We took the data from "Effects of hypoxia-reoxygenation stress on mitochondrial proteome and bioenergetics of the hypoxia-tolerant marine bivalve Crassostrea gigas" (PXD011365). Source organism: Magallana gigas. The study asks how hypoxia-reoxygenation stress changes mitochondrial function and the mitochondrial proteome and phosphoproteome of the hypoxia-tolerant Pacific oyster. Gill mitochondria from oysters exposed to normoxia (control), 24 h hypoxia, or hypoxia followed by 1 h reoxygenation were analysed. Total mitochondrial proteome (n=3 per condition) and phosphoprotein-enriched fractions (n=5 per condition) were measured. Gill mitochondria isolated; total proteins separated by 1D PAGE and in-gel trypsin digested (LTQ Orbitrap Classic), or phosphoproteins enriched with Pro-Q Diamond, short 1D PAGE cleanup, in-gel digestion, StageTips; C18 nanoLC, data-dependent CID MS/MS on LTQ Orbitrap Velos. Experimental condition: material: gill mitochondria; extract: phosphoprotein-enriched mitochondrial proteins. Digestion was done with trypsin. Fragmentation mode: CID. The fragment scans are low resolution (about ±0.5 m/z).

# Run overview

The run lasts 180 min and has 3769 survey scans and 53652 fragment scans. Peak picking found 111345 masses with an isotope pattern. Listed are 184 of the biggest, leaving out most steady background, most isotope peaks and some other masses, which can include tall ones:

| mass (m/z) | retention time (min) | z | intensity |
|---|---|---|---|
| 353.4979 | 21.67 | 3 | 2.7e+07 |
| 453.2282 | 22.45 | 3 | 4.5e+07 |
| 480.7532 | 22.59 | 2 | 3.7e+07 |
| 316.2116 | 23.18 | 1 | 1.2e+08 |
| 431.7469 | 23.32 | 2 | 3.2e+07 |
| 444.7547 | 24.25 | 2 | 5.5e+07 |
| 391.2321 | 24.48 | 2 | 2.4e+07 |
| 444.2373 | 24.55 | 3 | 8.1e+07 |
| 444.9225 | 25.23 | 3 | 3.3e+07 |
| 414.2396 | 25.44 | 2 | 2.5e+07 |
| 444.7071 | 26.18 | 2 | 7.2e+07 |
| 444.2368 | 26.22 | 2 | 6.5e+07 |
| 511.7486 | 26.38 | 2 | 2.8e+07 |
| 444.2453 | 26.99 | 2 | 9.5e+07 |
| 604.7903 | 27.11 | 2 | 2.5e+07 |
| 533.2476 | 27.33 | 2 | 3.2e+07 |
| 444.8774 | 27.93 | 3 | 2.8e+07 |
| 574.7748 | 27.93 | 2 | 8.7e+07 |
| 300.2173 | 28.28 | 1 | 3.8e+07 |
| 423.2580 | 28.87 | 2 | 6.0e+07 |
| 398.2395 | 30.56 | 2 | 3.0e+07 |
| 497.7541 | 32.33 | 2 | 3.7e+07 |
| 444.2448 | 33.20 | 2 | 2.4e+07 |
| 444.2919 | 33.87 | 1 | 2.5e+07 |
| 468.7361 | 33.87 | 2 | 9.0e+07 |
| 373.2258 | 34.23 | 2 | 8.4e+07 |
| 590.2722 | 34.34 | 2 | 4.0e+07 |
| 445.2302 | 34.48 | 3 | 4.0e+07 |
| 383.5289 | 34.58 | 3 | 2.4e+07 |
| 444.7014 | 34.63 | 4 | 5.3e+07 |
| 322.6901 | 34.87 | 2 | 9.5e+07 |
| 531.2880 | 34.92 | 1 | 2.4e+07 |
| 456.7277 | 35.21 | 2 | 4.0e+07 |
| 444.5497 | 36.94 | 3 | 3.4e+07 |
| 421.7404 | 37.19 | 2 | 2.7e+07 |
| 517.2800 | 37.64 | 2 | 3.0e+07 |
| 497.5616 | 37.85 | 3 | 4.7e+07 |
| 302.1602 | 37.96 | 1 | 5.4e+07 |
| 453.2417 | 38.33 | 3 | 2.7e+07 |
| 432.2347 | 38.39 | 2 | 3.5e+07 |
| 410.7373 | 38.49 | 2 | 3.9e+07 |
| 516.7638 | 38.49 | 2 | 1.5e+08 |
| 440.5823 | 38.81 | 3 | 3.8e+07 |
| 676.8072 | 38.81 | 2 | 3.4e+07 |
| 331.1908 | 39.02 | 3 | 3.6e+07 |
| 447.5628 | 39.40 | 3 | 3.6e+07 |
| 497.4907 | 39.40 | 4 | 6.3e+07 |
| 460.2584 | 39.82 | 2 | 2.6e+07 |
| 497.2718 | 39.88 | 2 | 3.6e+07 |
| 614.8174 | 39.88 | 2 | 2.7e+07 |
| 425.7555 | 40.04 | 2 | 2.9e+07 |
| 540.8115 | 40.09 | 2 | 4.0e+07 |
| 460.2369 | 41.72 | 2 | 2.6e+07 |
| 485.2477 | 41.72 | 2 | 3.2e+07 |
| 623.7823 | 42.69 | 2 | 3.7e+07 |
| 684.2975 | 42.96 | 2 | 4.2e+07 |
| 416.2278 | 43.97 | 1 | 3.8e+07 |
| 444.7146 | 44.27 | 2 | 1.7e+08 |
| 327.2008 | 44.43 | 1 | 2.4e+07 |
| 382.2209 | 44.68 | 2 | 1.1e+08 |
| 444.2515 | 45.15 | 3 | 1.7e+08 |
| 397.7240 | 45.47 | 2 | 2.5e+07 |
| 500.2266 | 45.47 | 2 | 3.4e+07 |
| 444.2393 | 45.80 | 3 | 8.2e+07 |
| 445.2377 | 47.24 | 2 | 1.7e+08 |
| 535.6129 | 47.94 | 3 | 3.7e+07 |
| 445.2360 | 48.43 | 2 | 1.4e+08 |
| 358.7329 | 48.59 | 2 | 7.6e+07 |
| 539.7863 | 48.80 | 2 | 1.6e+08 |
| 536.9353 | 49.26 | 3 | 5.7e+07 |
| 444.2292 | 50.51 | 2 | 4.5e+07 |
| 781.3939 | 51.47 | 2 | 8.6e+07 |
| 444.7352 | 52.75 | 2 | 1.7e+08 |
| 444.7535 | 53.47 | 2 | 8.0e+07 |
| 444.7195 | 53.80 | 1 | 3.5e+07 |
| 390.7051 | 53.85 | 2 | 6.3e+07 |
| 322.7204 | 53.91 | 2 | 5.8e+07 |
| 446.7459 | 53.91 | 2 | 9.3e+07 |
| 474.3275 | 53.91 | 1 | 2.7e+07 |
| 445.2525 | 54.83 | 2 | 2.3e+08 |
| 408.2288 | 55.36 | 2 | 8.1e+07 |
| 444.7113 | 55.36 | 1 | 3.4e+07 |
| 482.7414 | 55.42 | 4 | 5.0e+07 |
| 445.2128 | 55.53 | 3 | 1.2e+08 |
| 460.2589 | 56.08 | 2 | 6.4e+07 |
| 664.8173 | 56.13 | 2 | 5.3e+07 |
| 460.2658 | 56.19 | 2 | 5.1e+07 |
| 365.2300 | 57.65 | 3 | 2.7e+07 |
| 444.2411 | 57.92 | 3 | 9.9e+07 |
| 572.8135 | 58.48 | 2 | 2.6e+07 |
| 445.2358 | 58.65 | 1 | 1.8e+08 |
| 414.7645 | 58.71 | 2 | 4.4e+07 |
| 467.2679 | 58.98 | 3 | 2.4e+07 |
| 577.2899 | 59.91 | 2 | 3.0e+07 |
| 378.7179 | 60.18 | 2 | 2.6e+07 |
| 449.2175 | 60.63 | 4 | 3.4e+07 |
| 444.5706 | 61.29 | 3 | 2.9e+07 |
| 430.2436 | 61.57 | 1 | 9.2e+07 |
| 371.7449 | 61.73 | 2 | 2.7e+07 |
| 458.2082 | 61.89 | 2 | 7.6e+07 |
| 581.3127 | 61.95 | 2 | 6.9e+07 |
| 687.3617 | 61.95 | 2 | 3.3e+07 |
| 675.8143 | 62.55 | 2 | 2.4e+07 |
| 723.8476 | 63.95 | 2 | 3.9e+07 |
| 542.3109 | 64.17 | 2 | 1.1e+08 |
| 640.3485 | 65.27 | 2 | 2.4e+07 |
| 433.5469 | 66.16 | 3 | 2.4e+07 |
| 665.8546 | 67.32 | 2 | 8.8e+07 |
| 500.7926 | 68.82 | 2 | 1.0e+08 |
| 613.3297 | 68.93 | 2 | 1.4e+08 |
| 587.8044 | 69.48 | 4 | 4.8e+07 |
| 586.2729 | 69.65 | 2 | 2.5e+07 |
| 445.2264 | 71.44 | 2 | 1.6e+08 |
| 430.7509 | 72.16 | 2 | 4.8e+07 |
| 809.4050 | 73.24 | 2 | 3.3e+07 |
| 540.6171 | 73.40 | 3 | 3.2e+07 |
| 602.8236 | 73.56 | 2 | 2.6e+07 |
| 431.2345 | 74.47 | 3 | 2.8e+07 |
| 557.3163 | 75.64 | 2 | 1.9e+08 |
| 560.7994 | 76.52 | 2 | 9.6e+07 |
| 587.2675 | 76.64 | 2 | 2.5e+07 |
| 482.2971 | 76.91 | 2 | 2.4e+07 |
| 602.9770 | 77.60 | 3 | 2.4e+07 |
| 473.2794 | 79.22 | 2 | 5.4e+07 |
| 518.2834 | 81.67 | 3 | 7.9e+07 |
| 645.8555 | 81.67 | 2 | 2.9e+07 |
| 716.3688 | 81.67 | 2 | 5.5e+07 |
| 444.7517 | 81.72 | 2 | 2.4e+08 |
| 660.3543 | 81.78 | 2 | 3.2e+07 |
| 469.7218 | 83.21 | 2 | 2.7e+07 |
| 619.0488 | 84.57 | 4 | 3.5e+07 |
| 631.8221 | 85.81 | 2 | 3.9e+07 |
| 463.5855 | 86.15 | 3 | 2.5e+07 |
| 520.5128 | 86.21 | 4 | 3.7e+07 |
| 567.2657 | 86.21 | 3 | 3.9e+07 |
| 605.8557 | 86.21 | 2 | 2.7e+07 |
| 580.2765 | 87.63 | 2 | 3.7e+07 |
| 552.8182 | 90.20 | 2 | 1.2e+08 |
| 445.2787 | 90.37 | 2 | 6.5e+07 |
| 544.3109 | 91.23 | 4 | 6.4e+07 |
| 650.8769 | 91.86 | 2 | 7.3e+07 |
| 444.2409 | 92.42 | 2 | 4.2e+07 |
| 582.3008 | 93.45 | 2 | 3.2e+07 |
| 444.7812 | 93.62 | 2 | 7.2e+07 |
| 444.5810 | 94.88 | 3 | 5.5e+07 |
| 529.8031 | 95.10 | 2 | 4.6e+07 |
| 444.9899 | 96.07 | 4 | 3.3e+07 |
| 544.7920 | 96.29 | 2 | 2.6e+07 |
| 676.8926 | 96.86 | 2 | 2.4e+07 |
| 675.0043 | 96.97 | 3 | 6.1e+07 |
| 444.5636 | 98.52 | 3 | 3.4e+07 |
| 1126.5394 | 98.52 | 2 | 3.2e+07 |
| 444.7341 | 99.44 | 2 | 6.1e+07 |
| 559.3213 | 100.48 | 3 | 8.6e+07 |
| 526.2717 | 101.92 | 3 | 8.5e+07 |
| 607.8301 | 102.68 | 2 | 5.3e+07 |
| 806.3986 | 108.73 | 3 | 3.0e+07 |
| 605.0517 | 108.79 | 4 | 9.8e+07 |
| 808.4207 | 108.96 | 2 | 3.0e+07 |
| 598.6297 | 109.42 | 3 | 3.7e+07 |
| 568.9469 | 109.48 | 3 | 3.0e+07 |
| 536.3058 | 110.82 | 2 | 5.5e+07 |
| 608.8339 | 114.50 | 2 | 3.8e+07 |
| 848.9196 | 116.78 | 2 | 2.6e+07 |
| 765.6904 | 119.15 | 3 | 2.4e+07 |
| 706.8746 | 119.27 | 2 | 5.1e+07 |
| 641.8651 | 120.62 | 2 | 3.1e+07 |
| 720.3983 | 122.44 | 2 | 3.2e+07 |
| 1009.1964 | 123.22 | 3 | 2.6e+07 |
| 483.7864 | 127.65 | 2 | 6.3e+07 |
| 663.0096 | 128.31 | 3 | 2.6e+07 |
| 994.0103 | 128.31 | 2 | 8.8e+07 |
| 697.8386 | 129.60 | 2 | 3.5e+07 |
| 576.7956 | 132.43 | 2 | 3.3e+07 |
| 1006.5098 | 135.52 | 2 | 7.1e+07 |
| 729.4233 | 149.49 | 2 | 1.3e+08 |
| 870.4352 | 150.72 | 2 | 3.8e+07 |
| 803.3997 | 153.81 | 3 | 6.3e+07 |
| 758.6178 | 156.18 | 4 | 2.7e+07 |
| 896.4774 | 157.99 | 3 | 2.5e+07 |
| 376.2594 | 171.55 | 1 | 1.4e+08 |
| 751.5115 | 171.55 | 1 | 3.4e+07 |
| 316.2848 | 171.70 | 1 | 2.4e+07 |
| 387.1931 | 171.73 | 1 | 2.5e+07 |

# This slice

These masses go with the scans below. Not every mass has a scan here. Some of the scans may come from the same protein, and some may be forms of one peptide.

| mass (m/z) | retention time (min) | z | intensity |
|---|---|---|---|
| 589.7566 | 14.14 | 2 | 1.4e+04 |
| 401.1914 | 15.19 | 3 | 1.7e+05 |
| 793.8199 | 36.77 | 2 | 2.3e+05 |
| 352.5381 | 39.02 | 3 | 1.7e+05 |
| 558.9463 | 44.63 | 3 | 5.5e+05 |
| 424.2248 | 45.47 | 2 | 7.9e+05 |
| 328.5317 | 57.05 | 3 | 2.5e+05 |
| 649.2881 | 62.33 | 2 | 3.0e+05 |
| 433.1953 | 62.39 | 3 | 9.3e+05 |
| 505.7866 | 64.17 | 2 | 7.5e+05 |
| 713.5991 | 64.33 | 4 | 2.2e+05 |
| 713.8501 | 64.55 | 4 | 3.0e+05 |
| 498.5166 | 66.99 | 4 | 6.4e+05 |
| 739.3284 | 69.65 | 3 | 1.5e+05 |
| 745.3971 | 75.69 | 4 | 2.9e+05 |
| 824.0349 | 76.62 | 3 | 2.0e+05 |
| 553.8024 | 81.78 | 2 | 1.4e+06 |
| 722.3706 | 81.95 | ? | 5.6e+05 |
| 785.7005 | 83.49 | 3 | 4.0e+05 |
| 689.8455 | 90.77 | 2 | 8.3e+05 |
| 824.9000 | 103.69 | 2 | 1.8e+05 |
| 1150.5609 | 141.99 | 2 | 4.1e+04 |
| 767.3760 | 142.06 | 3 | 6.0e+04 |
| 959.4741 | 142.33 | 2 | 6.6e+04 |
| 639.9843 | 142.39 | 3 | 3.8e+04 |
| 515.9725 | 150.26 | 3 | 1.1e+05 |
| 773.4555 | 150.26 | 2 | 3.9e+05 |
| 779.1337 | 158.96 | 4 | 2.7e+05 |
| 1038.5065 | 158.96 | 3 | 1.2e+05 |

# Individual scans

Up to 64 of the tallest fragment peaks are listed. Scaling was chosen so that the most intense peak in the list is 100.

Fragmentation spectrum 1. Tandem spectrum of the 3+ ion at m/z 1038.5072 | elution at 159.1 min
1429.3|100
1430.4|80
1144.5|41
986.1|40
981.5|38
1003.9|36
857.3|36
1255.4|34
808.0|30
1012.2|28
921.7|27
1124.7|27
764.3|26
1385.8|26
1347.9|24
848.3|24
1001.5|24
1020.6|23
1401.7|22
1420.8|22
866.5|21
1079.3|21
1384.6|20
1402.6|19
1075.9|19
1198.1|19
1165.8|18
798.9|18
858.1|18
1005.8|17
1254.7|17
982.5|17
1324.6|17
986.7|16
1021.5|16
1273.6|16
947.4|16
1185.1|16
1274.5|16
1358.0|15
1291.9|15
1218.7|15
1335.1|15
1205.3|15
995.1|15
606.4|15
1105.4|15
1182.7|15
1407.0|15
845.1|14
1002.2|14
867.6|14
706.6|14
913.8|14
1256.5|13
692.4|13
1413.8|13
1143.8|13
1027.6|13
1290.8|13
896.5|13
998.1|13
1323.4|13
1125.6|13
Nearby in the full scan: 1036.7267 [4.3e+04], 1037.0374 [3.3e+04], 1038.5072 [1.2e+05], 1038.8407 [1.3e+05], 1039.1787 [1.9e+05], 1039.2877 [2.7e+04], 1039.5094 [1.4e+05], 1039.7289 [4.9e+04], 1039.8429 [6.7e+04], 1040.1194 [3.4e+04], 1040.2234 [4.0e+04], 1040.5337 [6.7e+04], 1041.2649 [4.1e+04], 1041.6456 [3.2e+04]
Fragment matches:
- y(6), 606.4
- b(13)^2, 706.6
- b(14)^2, 764.3
- b(16)^2, 857.3
- y(8), 866.5
- y(8) 13C, 867.6
- y(9), 981.5
- y(9) 13C, 982.5
- y(19)^2, 1079.3
- b(20)^2, 1124.7
- y(10), 1144.5
- y(21)^2, 1185.1
- b(21)^2, 1198.1
- b(22)^2, 1254.7
- y(11), 1273.6
- y(11) 13C, 1274.5
- b(24)^2, 1347.9
- y(12)-17, 1384.6
- y(12), 1401.7
- y(12) 13C, 1402.6
- y(25)^2, 1429.3
Call: GAKPLYDLVHGFLDSVQEYDFIADDSAK
Match probability: 99%

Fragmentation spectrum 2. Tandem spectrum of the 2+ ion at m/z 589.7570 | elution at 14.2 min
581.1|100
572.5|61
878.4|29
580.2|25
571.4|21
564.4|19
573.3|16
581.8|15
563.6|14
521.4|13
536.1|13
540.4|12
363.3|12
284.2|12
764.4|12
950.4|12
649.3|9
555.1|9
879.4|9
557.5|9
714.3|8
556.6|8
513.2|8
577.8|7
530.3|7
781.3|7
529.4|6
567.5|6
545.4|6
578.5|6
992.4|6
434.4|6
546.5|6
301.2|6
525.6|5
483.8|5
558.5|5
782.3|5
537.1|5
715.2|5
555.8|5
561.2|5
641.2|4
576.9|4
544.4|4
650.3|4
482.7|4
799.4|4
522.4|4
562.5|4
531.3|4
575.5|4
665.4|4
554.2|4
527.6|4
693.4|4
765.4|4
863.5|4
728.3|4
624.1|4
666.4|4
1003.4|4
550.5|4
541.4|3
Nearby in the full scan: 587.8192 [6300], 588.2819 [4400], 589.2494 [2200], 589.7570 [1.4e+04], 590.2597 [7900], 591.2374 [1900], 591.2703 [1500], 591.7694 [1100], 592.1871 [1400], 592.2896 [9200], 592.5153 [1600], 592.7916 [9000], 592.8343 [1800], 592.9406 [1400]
Fragment matches:
- b(2)-17, 284.2
- b(2), 301.2
- y(3), 363.3
- y(4), 434.4
- b(4)-17, 513.2
- y(5), 521.4
- y(5) 13C, 522.4
- b(4), 530.3
- prec-18^2, 581.1
- b(5)-17, 641.2
- y(6), 649.3
- y(6) 13C, 650.3
- b(6)-17, 728.3
- y(7), 764.4
- y(7) 13C, 765.4
- b(7)-17, 799.4
- y(8), 878.4
- y(8) 13C, 879.4
- y(9), 992.4
Call: WNNDQSASEK
Match probability: 99%

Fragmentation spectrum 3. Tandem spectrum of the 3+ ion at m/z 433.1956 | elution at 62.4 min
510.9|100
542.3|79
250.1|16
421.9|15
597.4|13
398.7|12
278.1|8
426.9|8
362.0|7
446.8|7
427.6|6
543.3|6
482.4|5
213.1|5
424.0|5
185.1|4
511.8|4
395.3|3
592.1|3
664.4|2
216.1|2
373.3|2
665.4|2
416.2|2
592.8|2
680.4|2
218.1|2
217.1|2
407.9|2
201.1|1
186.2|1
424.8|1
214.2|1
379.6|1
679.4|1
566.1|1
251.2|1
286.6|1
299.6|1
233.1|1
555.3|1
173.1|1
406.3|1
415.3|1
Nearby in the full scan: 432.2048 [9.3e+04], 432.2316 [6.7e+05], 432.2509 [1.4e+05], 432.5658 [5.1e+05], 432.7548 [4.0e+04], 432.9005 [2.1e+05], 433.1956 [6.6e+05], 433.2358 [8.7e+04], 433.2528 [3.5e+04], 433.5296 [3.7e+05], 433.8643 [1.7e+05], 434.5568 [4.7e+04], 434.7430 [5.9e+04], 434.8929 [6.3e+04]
Fragment matches:
- y(3)^2, 185.1
- a(2), 250.1
- b(2), 278.1
- y(7)^2, 373.3
- b(8)-18^2, 398.7
- y(8)^2, 446.8
- y(9)^2, 482.4
- y(10)^2, 510.9
Call: NYGAFFGGDHGR
Match probability: 99%

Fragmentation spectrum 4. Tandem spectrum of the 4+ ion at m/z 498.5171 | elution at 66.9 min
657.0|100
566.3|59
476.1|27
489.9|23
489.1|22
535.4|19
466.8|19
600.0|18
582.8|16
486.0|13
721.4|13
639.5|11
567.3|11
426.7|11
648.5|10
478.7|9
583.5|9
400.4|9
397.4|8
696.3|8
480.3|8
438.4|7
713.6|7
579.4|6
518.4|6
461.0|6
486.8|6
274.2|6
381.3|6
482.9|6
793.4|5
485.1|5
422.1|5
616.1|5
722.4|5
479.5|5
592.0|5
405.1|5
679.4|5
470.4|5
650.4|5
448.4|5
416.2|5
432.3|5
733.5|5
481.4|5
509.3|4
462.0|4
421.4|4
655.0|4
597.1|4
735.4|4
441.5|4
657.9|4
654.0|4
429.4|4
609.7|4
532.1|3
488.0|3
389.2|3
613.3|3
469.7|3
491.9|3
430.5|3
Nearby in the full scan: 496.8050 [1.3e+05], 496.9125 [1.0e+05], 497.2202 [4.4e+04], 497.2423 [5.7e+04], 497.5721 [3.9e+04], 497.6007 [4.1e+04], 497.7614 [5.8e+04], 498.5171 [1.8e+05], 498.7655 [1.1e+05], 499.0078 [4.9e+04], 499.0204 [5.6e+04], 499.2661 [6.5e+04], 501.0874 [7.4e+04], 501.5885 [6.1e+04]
Fragment matches:
- y(3), 381.3
- y(7)^2, 397.4
- b(11)^3, 400.4
- b(13)^3, 476.1
- b(9)^2, 478.7
- b(10)^2, 535.4
- y(5), 566.3
- y(5) 13C, 567.3
- y(10)^2, 582.8
- b(11)^2, 600.0
- b(6), 613.3
- b(12)^2, 657.0
- y(6), 679.4
- y(7), 793.4
Call: KGEVAKDVEIENIGQYAK
Match probability: 99%

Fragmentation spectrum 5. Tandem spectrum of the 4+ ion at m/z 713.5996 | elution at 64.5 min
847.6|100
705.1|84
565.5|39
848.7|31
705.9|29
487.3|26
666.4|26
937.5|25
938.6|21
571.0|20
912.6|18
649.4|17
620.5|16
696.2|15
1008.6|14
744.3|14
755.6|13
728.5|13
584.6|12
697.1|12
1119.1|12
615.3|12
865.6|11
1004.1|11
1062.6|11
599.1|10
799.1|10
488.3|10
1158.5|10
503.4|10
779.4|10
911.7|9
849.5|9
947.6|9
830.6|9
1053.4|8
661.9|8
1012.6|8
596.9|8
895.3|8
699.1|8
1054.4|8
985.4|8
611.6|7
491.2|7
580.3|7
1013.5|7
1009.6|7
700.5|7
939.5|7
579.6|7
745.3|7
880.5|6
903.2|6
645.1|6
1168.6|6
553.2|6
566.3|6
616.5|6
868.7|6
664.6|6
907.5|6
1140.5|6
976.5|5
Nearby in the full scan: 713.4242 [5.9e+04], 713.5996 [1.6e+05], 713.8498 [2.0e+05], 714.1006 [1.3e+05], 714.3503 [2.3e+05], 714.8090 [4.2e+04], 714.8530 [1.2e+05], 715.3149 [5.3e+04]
Fragment matches:
- y(4), 487.3
- y(4) 13C, 488.3
- y(15)^3, 565.5
- y(10)^2, 596.9
- y(5), 615.3
- y(12)^2, 705.1
- y(6), 728.5
- y(13)^2, 755.6
- y(14)^2, 799.1
- b(14)^2, 830.6
- y(15)^2, 847.6
- b(16)^2, 947.6
- y(17)^2, 976.5
- b(17)-18^2, 1004.1
- y(9)-17 or b(8)-17, 1012.6
- b(18)^2, 1062.6
- b(19)^2, 1119.1
- b(9)-18, 1140.5
- b(9), 1158.5
Call: EEERKEVEEPSTSEYAMVIKPSQR
Match probability: 99%

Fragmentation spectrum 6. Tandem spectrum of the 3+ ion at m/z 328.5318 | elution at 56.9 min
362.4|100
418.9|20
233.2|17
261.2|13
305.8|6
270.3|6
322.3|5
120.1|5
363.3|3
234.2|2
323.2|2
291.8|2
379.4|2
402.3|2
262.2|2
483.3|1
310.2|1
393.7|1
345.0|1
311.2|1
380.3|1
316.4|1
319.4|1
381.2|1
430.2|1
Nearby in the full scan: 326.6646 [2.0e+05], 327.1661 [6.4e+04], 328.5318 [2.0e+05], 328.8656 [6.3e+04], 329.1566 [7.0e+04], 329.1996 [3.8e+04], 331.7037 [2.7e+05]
Fragment matches:
- a(2), 233.2
- b(2), 261.2
- y(4)^2, 270.3
- y(5)^2, 305.8
- y(6)^2, 362.4
- y(7)^2, 418.9
Call: FLLAHLNR
Match probability: 99%

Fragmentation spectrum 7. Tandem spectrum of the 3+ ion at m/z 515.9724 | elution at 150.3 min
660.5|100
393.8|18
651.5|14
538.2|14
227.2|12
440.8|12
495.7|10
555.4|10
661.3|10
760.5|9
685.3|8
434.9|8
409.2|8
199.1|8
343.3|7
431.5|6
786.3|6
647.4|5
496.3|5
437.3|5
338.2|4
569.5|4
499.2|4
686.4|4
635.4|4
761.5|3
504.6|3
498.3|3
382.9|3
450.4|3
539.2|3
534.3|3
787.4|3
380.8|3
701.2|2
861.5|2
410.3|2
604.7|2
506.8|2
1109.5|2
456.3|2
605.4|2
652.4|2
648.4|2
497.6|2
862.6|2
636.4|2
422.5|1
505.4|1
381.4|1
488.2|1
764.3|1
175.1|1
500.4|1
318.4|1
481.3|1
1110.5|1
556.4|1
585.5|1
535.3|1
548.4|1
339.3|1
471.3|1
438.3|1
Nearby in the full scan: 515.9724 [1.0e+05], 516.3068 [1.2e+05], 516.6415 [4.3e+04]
Fragment matches:
- a(2), 199.1
- b(2), 227.2
- y(2), 338.2
- y(5)^2, 343.3
- b(7)^2, 380.8
- y(6)^2, 393.8
- y(3), 409.2
- y(3) 13C, 410.3
- b(8)^2, 431.5
- b(4), 437.3
- b(4) 13C, 438.3
- y(7)^2, 450.4
- b(9)-18^2, 495.7
- y(8)^2, 506.8
- b(5), 534.3
- b(5) 13C, 535.3
- y(4), 538.2
- y(4) 13C, 539.2
- y(9)^2, 555.4
- b(10)^2, 569.5
- b(6), 647.4
- b(6) 13C, 648.4
- y(11)-18^2, 651.5
- y(11)^2, 660.5
- y(5), 685.3
- b(7), 760.5
- b(7) 13C, 761.5
- y(6), 786.3
- y(6) 13C, 787.4
- b(8), 861.5
- b(8) 13C, 862.6
- y(9), 1109.5
- y(9) 13C, 1110.5
Call: LLPIPLITFEAYR
Match probability: 99%

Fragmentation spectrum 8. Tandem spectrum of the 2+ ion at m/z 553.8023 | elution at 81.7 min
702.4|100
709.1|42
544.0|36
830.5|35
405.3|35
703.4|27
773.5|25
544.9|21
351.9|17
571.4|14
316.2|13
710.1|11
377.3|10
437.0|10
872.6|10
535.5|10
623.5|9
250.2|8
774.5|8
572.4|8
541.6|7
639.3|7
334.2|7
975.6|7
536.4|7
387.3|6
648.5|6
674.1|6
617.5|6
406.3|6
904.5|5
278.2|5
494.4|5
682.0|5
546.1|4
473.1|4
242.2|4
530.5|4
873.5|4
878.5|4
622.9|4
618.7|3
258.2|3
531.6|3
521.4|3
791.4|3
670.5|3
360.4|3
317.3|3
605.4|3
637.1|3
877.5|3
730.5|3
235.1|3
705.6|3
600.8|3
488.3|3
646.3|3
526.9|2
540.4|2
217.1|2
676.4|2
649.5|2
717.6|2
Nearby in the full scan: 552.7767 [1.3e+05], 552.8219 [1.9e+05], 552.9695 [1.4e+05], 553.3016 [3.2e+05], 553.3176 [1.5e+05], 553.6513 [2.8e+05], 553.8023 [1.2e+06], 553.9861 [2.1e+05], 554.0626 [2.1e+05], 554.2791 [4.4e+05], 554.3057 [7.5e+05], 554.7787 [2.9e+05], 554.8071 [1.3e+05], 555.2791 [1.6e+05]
Fragment matches:
- b(2)-18, 217.1
- b(2), 235.1
- b(3)-18, 316.2
- b(3), 334.2
- y(6)^2, 351.9
- a(4), 377.3
- b(4), 405.3
- b(4) 13C, 406.3
- y(8)^2, 437.0
- a(6), 571.4
- y(5), 605.4
- y(6), 702.4
- y(6) 13C, 703.4
- y(7), 773.5
- y(7) 13C, 774.5
- y(8), 872.6
- y(8) 13C, 873.5
- a(9), 904.5
Call: FSVAPPGLYR
Match probability: 90%

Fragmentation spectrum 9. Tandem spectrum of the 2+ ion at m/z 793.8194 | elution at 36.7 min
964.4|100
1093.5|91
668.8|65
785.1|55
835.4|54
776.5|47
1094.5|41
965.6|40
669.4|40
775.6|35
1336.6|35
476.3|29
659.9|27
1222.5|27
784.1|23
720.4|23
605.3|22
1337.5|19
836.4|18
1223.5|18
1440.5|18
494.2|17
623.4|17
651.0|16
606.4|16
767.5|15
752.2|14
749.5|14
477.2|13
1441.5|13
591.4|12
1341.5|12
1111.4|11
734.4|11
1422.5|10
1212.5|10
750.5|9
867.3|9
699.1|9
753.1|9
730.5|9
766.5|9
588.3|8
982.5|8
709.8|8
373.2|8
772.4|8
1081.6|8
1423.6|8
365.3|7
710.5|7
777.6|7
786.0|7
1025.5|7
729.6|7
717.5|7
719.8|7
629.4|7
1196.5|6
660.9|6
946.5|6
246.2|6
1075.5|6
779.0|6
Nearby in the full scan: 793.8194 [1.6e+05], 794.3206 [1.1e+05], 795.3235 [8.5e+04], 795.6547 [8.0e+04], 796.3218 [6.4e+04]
Fragment matches:
- y(2), 246.2
- b(3), 365.3
- y(4), 476.3
- b(4), 494.2
- y(5)-17, 588.3
- y(5), 605.3
- b(5), 623.4
- y(11)-18^2, 659.9
- y(11)^2, 668.8
- y(6), 720.4
- b(6)-18, 734.4
- b(6), 752.2
- prec-18^2, 785.1
- y(7), 835.4
- y(7) 13C, 836.4
- b(7), 867.3
- y(8)-18, 946.5
- y(8), 964.4
- y(8) 13C, 965.6
- b(8), 982.5
- y(9)-18, 1075.5
- y(9), 1093.5
- y(9) 13C, 1094.5
- b(9), 1111.4
- b(10), 1212.5
- y(10), 1222.5
- y(10) 13C, 1223.5
- y(11), 1336.6
- y(11) 13C, 1337.5
- b(11), 1341.5
- b(12)-18, 1422.5
- b(12), 1440.5
- b(12) 13C, 1441.5
Call: SYNEEEDDETEVK
Match probability: 99%

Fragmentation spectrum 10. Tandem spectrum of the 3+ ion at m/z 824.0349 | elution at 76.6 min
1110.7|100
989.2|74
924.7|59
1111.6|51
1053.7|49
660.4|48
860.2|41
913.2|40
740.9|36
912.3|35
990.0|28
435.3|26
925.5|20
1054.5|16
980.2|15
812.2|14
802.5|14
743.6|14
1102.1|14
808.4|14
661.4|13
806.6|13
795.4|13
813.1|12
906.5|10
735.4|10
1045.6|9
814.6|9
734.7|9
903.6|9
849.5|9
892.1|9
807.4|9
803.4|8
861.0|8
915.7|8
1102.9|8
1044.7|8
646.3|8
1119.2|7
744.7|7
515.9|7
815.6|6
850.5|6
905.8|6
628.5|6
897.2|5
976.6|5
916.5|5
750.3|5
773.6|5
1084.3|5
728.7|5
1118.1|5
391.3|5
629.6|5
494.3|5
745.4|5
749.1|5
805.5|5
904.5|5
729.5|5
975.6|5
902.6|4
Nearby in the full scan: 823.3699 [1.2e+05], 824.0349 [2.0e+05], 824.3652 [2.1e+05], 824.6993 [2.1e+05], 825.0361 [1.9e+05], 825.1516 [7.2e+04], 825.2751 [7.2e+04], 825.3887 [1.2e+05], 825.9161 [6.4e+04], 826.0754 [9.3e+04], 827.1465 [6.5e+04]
Fragment matches:
- y(3), 435.3
- b(4), 494.3
- y(8)^2, 515.9
- y(5), 660.4
- y(5) 13C, 661.4
- y(18)^3, 740.9
- y(6), 773.6
- y(19)^3, 795.4
- y(13)^2, 802.5
- b(14)^2 or b(7)-18, 849.5
- y(14)^2, 860.2
- y(7), 902.6
- y(15)-18^2, 915.7
- y(15)^2, 924.7
- y(16)-18^2, 980.2
- y(16)^2, 989.2
- y(17)^2, 1053.7
- y(18)^2, 1110.7
Call: SYNEEEDDETEVKEIPQYPR
Match probability: 99%

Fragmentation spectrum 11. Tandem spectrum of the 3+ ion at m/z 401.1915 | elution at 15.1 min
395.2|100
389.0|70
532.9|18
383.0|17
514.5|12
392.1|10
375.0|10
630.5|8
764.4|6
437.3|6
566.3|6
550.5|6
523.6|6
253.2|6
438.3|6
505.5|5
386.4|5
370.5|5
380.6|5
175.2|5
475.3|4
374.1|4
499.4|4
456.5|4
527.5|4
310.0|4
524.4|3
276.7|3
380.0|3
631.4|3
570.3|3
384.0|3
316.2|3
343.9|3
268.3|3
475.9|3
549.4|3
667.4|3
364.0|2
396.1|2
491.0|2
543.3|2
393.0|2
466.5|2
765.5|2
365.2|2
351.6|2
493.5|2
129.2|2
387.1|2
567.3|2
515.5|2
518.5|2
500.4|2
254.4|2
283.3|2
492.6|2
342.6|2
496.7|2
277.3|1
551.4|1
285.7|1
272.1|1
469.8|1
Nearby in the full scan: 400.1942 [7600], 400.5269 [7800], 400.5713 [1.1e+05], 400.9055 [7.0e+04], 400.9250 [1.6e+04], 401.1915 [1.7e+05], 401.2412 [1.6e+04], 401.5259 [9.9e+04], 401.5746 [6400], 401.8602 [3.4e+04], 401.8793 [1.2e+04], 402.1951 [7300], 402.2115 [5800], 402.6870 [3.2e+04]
Fragment matches:
- y(1), 175.2
- b(2), 253.2
- b(5)^2, 268.3
- y(6)^2, 383.0
- prec-18^3, 395.2
- y(3), 437.3
- y(8)^2, 475.3
- b(9)^2, 514.5
- y(9)^2, 532.9
- y(4), 566.3
- y(4) 13C, 567.3
- y(5), 667.4
- y(6), 764.4
Call: HDGKPTEFDR
Match probability: 99%

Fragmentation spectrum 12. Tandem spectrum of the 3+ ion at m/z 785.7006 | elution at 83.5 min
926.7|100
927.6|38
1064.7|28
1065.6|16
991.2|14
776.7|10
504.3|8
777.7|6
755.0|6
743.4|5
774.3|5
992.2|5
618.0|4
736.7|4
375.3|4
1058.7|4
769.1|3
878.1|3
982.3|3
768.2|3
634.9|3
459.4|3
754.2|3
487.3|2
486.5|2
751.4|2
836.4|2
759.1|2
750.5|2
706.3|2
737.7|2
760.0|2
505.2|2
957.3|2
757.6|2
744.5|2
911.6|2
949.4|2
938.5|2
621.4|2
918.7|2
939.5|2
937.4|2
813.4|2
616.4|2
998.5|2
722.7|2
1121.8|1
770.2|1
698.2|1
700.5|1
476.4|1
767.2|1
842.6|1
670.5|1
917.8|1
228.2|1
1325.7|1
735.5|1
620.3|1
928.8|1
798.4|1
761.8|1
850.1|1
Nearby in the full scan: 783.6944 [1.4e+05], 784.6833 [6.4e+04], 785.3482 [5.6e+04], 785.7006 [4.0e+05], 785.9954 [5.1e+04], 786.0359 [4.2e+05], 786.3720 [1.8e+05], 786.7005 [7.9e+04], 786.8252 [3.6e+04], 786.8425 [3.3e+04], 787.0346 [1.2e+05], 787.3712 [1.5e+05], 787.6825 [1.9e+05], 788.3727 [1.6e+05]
Fragment matches:
- b(3), 375.3
- b(4)-17, 487.3
- b(4), 504.3
- b(4) 13C, 505.2
- y(16)^3, 618.0
- y(15)^2, 878.1
- y(16)^2, 926.7
- y(17)^2, 991.2
- y(18)^2, 1064.7
Call: LNFEPGGRPEGEDDYYLQQK
Match probability: 90%

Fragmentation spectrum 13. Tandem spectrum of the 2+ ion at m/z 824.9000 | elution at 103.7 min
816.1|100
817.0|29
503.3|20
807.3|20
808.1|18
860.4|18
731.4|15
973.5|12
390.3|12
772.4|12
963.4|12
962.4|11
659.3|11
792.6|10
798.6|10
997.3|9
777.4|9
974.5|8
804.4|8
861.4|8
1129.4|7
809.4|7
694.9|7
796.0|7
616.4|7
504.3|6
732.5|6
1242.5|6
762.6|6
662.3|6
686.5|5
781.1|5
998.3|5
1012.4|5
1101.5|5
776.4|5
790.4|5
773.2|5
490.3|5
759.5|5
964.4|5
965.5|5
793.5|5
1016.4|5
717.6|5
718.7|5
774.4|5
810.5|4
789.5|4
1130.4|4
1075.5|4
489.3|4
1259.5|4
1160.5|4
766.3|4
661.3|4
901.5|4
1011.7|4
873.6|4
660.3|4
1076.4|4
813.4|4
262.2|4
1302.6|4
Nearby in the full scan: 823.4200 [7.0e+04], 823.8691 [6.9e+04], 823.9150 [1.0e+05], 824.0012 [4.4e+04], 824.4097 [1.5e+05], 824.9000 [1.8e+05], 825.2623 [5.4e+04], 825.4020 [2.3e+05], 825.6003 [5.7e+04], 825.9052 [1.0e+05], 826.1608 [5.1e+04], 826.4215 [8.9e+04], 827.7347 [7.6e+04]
Fragment matches:
- y(2), 262.2
- y(3), 390.3
- y(4), 503.3
- y(4) 13C, 504.3
- y(5), 616.4
- b(6)-17, 659.3
- b(6)-17 13C, 660.3
- y(6), 731.4
- y(6) 13C, 732.5
- b(7)-17, 772.4
- b(7)-17 13C, 773.2
- b(7), 789.5
- prec-18^2, 816.1
- y(7), 860.4
- y(7) 13C, 861.4
- y(8), 973.5
- y(8) 13C, 974.5
- b(9)-17, 1016.4
- y(9), 1101.5
- b(10)-17, 1129.4
- b(10)-17 13C, 1130.4
- b(11)-17, 1242.5
- b(11), 1259.5
- y(11), 1302.6
Call: QSMSNQLEDIIQSR
Match probability: 99%

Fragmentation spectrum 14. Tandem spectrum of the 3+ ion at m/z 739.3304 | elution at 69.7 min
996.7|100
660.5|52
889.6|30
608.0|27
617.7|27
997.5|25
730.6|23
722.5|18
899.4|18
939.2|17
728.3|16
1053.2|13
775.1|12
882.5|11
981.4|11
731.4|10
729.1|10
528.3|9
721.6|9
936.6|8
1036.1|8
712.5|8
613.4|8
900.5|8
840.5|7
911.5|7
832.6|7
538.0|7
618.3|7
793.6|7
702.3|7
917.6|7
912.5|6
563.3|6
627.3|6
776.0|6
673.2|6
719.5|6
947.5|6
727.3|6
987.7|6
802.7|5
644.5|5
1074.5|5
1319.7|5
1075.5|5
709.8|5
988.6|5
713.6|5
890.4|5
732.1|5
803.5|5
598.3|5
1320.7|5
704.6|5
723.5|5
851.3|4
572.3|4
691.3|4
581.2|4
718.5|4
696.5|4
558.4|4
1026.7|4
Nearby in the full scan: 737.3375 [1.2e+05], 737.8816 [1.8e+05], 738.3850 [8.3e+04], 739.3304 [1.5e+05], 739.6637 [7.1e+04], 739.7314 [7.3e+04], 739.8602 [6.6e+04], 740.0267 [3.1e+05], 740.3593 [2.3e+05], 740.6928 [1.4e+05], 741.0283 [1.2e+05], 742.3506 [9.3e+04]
Fragment matches:
- b(5), 572.3
- y(4), 613.4
- y(5), 712.5
- y(5) 13C, 713.6
- b(14)^2, 802.7
- y(6), 840.5
- b(15)^2, 889.6
- y(8), 1074.5
Call: EDTPENKDNVYAQVC[Propionamide]EYK
Match probability: 40%

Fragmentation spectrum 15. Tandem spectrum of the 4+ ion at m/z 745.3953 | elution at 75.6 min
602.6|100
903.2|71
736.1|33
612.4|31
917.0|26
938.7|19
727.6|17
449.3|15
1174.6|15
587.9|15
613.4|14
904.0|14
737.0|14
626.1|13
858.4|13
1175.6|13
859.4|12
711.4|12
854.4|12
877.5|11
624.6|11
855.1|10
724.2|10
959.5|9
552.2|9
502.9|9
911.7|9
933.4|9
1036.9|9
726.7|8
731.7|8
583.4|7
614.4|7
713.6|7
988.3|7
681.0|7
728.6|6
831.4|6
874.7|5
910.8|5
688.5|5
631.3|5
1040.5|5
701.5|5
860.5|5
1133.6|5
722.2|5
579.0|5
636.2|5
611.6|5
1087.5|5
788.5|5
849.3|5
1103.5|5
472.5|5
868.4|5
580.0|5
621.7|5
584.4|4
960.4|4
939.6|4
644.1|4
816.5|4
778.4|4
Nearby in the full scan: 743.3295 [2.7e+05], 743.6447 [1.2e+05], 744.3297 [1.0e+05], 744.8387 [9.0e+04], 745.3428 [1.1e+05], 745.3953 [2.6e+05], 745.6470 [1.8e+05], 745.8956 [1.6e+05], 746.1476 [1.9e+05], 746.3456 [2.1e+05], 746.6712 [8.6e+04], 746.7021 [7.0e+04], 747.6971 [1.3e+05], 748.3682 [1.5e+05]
Fragment matches:
- b(9)^2, 502.9
- b(10)^2, 552.2
- b(11)^2, 587.9
- y(17)^3, 602.6
- y(18)^3, 626.1
- b(14)-18^2, 711.4
- y(16)^2, 854.4
- y(17)^2, 903.2
- y(26)^3, 917.0
- y(18)^2, 938.7
- y(19)^2, 988.3
- y(20)^2, 1036.9
- b(10), 1103.5
- y(22)^2, 1133.6
- b(11), 1174.6
- b(11) 13C, 1175.6
Call: TEQEKPPPPVAPPAGPSNLKPSLDQIDR
Match probability: 99%

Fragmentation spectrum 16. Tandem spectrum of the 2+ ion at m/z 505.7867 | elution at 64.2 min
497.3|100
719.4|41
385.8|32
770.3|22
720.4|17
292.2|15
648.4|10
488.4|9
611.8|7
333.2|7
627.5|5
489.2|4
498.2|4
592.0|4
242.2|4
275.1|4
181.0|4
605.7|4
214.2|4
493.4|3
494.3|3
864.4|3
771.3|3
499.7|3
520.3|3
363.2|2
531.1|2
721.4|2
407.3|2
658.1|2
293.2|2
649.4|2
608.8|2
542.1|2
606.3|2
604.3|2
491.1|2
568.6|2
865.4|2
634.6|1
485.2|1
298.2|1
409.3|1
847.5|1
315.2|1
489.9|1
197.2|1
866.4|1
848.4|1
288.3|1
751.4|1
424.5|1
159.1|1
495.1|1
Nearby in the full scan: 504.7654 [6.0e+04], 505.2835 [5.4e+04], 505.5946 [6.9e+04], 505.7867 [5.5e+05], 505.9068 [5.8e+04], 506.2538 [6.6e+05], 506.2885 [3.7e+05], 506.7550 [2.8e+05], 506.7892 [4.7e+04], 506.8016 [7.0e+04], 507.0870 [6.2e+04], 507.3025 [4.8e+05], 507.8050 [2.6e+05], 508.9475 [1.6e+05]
Fragment matches:
- y(2)-18, 242.2
- b(2)-17, 275.1
- b(2), 292.2
- b(3), 363.2
- y(3), 407.3
- y(4), 520.3
- y(5), 648.4
- y(5) 13C, 649.4
- y(6), 719.4
- y(6) 13C, 720.4
- b(6), 751.4
- b(7), 864.4
- b(7) 13C, 865.4
Call: YQAQIFIK
Match probability: 99%

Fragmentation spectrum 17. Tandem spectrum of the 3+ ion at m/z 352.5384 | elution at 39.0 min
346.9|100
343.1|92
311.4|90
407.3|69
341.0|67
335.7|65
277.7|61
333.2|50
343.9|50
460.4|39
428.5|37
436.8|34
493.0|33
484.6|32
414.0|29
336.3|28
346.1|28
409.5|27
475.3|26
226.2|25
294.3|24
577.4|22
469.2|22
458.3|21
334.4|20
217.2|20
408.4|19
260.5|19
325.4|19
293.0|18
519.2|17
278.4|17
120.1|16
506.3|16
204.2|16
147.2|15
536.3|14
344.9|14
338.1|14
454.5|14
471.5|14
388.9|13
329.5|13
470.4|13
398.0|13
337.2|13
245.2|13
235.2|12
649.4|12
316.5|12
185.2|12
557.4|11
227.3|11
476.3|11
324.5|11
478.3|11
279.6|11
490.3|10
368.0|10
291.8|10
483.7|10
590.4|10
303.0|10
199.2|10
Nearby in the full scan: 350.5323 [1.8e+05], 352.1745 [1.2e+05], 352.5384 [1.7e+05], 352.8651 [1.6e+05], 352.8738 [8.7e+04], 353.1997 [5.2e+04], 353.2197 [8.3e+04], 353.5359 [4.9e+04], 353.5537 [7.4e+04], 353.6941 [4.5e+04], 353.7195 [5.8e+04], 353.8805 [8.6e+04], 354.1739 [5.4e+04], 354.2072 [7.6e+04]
Fragment matches:
- F immonium, 120.1
- y(1), 147.2
- y(2), 294.3
- prec-18^3, 346.9
- y(3), 407.3
- y(3) 13C, 408.4
- y(9)^2, 493.0
- b(6), 536.3
- y(5), 577.4
- b(7), 649.4
Call: AQHAAGILFK
Match probability: 99%

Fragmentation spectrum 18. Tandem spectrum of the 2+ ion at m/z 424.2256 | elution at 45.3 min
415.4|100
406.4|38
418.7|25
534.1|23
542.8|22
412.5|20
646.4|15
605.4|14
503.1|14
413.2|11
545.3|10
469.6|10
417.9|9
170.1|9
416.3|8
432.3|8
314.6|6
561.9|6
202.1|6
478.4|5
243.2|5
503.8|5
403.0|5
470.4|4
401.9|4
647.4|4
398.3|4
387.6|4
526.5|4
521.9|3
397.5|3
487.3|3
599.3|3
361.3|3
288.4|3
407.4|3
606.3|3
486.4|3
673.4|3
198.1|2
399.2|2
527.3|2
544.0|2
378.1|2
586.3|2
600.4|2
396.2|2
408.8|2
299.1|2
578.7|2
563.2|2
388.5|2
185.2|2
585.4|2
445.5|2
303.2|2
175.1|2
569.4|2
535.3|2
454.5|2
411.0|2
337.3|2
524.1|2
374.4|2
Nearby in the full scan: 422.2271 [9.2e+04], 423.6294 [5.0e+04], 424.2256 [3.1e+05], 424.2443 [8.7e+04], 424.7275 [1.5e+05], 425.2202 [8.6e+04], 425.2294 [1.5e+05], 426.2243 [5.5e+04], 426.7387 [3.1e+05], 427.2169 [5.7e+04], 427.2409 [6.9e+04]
Fragment matches:
- y(1), 175.1
- b(2), 202.1
- y(2), 361.3
- prec-18^2, 415.4
- y(3), 432.3
- b(5), 487.3
- y(4), 545.3
- y(5), 646.4
- y(5) 13C, 647.4
- b(6), 673.4
Call: NSTLAWR
Match probability: 75%

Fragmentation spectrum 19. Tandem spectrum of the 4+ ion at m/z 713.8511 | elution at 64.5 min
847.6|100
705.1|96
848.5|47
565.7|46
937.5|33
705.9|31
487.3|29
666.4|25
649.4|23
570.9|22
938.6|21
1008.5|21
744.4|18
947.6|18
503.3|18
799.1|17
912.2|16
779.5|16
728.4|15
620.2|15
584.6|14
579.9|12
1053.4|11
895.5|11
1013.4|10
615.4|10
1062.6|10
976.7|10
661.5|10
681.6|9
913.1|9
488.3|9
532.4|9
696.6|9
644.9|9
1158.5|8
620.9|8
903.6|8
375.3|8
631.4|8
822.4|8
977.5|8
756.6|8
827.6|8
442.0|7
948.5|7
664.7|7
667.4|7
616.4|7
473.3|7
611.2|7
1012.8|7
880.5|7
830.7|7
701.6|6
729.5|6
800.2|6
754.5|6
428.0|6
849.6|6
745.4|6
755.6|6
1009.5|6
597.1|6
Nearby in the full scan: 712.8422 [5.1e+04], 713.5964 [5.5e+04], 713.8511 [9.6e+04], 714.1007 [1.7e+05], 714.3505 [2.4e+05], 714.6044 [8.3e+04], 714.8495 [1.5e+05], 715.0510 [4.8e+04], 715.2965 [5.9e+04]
Fragment matches:
- y(4), 487.3
- y(4) 13C, 488.3
- y(15)^3, 565.7
- b(9)^2, 579.9
- y(5), 615.4
- y(11)^2, 661.5
- y(12)^2, 705.1
- y(6), 728.4
- y(6) 13C, 729.5
- y(14)^2, 799.1
- y(7), 827.6
- b(14)^2, 830.7
- y(15)^2, 847.6
- y(16)^2 or b(15)^2, 912.2
- b(16)^2, 947.6
- y(17)^2, 976.7
- b(17)^2, 1013.4
- b(18)-18^2, 1053.4
- b(18)^2, 1062.6
- b(9), 1158.5
Call: EEERKEVEEPSTSEYAMVIKPSQR picked at isotope +1
Match probability: 99%

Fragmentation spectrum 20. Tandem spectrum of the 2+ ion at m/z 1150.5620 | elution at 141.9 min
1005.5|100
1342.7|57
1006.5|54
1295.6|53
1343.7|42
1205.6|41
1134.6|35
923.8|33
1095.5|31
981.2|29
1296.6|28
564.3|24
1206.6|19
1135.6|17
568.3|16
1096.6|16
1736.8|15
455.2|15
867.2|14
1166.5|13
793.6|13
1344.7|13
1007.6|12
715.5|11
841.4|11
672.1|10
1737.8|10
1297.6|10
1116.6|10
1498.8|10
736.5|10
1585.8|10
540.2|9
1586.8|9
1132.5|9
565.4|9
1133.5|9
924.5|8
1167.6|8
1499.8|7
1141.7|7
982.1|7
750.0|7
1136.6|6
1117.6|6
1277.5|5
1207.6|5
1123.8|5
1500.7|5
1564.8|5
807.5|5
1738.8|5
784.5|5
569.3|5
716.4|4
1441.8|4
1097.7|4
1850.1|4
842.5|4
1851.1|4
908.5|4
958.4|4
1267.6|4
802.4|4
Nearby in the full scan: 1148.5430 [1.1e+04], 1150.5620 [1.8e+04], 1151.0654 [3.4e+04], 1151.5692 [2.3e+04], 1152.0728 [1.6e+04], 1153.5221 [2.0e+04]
Fragment matches:
- b(4), 455.2
- a(5), 540.2
- y(4), 564.3
- y(4) 13C, 565.4
- b(5), 568.3
- b(5) 13C, 569.3
- y(12)^2, 672.1
- b(6), 715.5
- b(6) 13C, 716.4
- y(6), 736.5
- y(14)^2, 750.0
- y(15)^2, 793.6
- b(7), 802.4
- y(7), 807.5
- b(8)-18, 841.4
- y(16)^2, 867.2
- y(8), 908.5
- y(17)^2, 923.8
- b(9), 958.4
- y(18)^2, 981.2
- y(9), 1005.5
- y(9) 13C, 1006.5
- b(10), 1095.5
- b(10) 13C, 1096.6
- y(10)-18, 1116.6
- y(10), 1134.6
- y(10) 13C, 1135.6
- prec-18^2, 1141.7
- b(11), 1166.5
- b(11) 13C, 1167.6
- y(11), 1205.6
- y(11) 13C, 1206.6
- a(12), 1267.6
- b(12)-18, 1277.5
- b(12), 1295.6
- b(12) 13C, 1296.6
- y(12), 1342.7
- y(12) 13C, 1343.7
- y(13), 1441.8
- y(14), 1498.8
- y(14) 13C, 1499.8
- b(15), 1564.8
- y(15), 1585.8
- y(15) 13C, 1586.8
- b(17), 1736.8
- b(17) 13C, 1737.8
Call: [Gln->pyro-Glu]-QIDDIFSGVHAEPTAGDIIYR
Match probability: 99%

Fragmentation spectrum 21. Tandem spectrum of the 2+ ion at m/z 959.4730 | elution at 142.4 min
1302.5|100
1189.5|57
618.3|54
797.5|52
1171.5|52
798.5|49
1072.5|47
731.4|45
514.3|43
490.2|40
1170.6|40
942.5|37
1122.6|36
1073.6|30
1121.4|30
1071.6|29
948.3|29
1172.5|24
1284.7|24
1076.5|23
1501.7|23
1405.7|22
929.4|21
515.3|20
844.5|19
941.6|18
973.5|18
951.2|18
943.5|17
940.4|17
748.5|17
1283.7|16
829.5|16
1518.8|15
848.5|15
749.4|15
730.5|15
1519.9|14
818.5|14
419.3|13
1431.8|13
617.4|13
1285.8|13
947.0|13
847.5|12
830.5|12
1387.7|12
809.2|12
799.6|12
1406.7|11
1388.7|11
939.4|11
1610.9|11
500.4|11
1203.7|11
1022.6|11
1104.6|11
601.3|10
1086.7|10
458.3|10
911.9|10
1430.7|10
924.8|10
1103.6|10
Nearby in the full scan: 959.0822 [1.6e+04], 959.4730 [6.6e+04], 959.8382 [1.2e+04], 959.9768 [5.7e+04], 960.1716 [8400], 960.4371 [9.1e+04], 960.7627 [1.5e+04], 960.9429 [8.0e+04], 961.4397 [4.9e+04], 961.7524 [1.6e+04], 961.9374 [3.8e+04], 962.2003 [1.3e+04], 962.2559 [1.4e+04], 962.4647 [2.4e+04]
Fragment matches:
- y(4), 514.3
- y(4) 13C, 515.3
- b(6)-18, 617.4
- b(7)-18, 730.5
- b(7), 748.5
- y(7), 797.5
- y(14)^2, 809.2
- b(8)-18, 829.5
- b(8), 847.5
- y(9), 1071.6
- b(10)-18, 1103.6
- b(10)-17, 1104.6
- b(10), 1121.4
- y(10), 1170.6
- y(11), 1283.7
- b(13)-17, 1387.7
- b(13)-17 13C, 1388.7
- y(12), 1430.7
Call: DSVVSFIVNC[Carbamidomethyl]PSVGFYK
Match probability: 90%

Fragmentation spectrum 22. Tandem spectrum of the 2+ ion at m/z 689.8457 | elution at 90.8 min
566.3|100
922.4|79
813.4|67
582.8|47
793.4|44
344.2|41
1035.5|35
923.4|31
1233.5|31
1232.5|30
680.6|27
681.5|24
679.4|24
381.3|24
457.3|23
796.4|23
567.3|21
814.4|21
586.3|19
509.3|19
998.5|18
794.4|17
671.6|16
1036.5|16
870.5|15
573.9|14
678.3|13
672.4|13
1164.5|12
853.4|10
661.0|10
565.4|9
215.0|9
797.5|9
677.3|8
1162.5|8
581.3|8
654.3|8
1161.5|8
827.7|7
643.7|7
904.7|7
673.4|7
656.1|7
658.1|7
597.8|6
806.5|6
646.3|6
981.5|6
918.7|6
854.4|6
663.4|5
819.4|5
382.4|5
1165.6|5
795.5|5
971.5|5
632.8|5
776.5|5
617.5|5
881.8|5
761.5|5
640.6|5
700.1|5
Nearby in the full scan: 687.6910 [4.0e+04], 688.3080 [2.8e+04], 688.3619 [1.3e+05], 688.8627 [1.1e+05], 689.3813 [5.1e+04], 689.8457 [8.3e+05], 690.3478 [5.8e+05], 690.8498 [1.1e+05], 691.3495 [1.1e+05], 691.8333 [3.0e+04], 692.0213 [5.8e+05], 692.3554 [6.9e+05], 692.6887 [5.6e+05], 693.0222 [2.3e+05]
Relative to scan 4, the neutral mass is about 612.36 Da lighter. The peaks in common include scan 4's y(3), y(5), y(6), y(7) and y(10)^2.
Fragment matches:
- b(2), 215.0
- b(3), 344.2
- y(3), 381.3
- y(3) 13C, 382.4
- b(4), 457.3
- y(4), 509.3
- y(5), 566.3
- y(5) 13C, 567.3
- y(10)-18^2, 573.9
- y(10)^2, 582.8
- b(5), 586.3
- y(6), 679.4
- y(7)-17, 776.5
- y(7), 793.4
- y(7) 13C, 794.4
- b(7)-17, 796.4
- b(7)-17 13C, 797.5
- b(7), 813.4
- b(7) 13C, 814.4
- b(8)-17, 853.4
- b(8)-17 13C, 854.4
- b(8), 870.5
- y(8), 922.4
- y(8) 13C, 923.4
- b(9)-17, 981.5
- b(9), 998.5
- y(9), 1035.5
- y(9) 13C, 1036.5
- b(10), 1161.5
- y(10), 1164.5
- y(10) 13C, 1165.6
- b(11), 1232.5
Call: DVEIENIGQYAK
Match probability: 99%

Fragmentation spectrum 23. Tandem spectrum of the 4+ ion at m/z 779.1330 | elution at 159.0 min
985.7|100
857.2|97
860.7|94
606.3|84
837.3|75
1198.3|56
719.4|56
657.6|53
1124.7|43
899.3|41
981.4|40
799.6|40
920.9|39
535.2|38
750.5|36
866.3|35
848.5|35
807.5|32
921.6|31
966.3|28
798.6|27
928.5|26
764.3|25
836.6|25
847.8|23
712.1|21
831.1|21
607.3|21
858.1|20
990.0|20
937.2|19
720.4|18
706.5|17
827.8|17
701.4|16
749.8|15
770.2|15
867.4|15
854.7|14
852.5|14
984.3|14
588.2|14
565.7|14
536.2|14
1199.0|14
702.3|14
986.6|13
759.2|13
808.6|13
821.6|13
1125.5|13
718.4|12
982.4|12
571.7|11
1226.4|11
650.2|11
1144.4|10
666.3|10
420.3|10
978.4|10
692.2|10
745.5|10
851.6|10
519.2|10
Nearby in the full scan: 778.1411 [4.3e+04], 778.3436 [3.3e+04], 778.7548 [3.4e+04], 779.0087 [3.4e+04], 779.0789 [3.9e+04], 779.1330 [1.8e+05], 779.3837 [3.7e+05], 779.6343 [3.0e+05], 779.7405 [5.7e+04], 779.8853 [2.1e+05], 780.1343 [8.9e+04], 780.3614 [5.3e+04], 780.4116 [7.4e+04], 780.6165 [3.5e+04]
Same neutral mass as scan 1, in a different charge state and at about the same time. The peaks in common include scan 1's b(13)^2, b(16)^2, b(20)^2, b(21)^2, y(6), y(8), y(9) and y(10).
Fragment matches:
- y(4), 420.3
- y(5), 535.2
- y(5) 13C, 536.2
- y(6)-18, 588.2
- y(6), 606.3
- y(6) 13C, 607.3
- b(18)^3, 657.6
- y(12)^2 or y(7)-18, 701.4
- b(13)^2, 706.5
- y(7), 719.4
- y(7) 13C, 720.4
- b(7), 745.5
- b(15)-18^2, 798.6
- b(15)^2, 807.5
- b(16)^2, 857.2
- b(23)^3, 860.7
- y(8), 866.3
- y(8) 13C, 867.4
- b(17)^2 or y(24)^3, 920.9
- y(9), 981.4
- y(9) 13C, 982.4
- b(18)^2, 985.7
- b(20)^2, 1124.7
- y(10), 1144.4
- b(21)^2, 1198.3
Call: GAKPLYDLVHGFLDSVQEYDFIADDSAK
Match probability: 99%

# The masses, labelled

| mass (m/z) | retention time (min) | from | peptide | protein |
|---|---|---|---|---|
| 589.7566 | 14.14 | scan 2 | WNNDQSASEK | Methyltransferase FkbM domain-containing protein (A0A8W8MVG8) |
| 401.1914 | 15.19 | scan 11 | HDGKPTEFDR | Uncharacterized protein (A0A8W8HQ45) |
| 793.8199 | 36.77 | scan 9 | SYNEEEDDETEVK | Uncharacterized protein (A0A8W8HQ45) |
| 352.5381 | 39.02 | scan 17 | AQHAAGILFK | Multidrug resistance protein 1 (K1QDF1) |
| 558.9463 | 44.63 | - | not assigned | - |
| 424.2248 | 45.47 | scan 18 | NSTLAWR (uncertain) | Mitochondria-eating protein C-terminal domain-containing protein (A0A8W8KMA0), if the peptide is right |
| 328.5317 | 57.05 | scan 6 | FLLAHLNR | Beta-chimaerin (A0A8W8NBR3) |
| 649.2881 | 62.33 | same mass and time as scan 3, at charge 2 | NYGAFFGGDHGR | Methyltransferase FkbM domain-containing protein (A0A8W8MVG8) |
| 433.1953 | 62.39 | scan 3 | NYGAFFGGDHGR | Methyltransferase FkbM domain-containing protein (A0A8W8MVG8) |
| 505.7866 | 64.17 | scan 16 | YQAQIFIK | Mitochondria-eating protein C-terminal domain-containing protein (A0A8W8KMA0) |
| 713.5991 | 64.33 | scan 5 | EEERKEVEEPSTSEYAMVIKPSQR | Uncharacterized protein (A0A8W8HQ45) |
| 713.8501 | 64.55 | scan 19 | EEERKEVEEPSTSEYAMVIKPSQR picked at isotope +1 | Uncharacterized protein (A0A8W8HQ45) |
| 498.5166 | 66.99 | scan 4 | KGEVAKDVEIENIGQYAK | Methyltransferase FkbM domain-containing protein (A0A8W8MVG8) |
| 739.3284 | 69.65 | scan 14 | EDTPENKDNVYAQVC[Propionamide]EYK (only a guess) | Transglutaminase-like domain-containing protein (A0A8W8ILL9), if the peptide is right |
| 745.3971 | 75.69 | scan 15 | TEQEKPPPPVAPPAGPSNLKPSLDQIDR | Transglutaminase-like domain-containing protein (A0A8W8ILL9) |
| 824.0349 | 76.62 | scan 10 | SYNEEEDDETEVKEIPQYPR | Uncharacterized protein (A0A8W8HQ45) |
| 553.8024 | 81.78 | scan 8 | FSVAPPGLYR | Uncharacterized protein (A0A8W8HQ45) |
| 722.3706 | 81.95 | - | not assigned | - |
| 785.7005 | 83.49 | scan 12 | LNFEPGGRPEGEDDYYLQQK | Dihydropteridine reductase (K1R783) |
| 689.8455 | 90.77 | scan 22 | DVEIENIGQYAK | Methyltransferase FkbM domain-containing protein (A0A8W8MVG8) |
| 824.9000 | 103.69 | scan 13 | QSMSNQLEDIIQSR | Uncharacterized protein (A0A8W8HQ45) |
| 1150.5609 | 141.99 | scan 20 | [Gln->pyro-Glu]-QIDDIFSGVHAEPTAGDIIYR | Uncharacterized protein (A0A8W8HQ45) |
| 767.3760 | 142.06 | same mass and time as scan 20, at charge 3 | [Gln->pyro-Glu]-QIDDIFSGVHAEPTAGDIIYR | Uncharacterized protein (A0A8W8HQ45) |
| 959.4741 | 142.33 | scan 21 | DSVVSFIVNC[Carbamidomethyl]PSVGFYK | Transglutaminase-like domain-containing protein (A0A8W8ILL9) |
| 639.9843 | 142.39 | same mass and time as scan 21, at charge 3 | DSVVSFIVNC[Carbamidomethyl]PSVGFYK | Transglutaminase-like domain-containing protein (A0A8W8ILL9) |
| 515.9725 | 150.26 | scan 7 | LLPIPLITFEAYR | Beta-chimaerin (A0A8W8NBR3) |
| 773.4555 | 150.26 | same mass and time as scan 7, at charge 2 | LLPIPLITFEAYR | Beta-chimaerin (A0A8W8NBR3) |
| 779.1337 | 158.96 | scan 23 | GAKPLYDLVHGFLDSVQEYDFIADDSAK | Prominin-1 (K1PJ91) |
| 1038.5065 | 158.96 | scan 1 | GAKPLYDLVHGFLDSVQEYDFIADDSAK | Prominin-1 (K1PJ91) |

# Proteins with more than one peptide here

- Scans 2, 3, 4 and 22: 4 peptides of Methyltransferase FkbM domain-containing protein (A0A8W8MVG8, Magallana gigas). These scans cover residues 74-83, 121-138 and 170-181 of its 378 residues.
- Scans 5, 8, 9, 10, 11, 13, 19 and 20: 7 peptides of Uncharacterized protein (A0A8W8HQ45, Magallana gigas). These scans cover residues 123-132, 298-318, 335-358 and 396-439 of its 655 residues.
- Scans 6 and 7: 2 peptides of Beta-chimaerin (A0A8W8NBR3, Magallana gigas). These scans cover residues 369-381 and 418-425 of its 514 residues.
- Scans 15 and 21: 2 peptides of Transglutaminase-like domain-containing protein (A0A8W8ILL9, Magallana gigas). These scans cover residues 627-654 and 1166-1182 of its 1313 residues. Scan 14 may belong here too.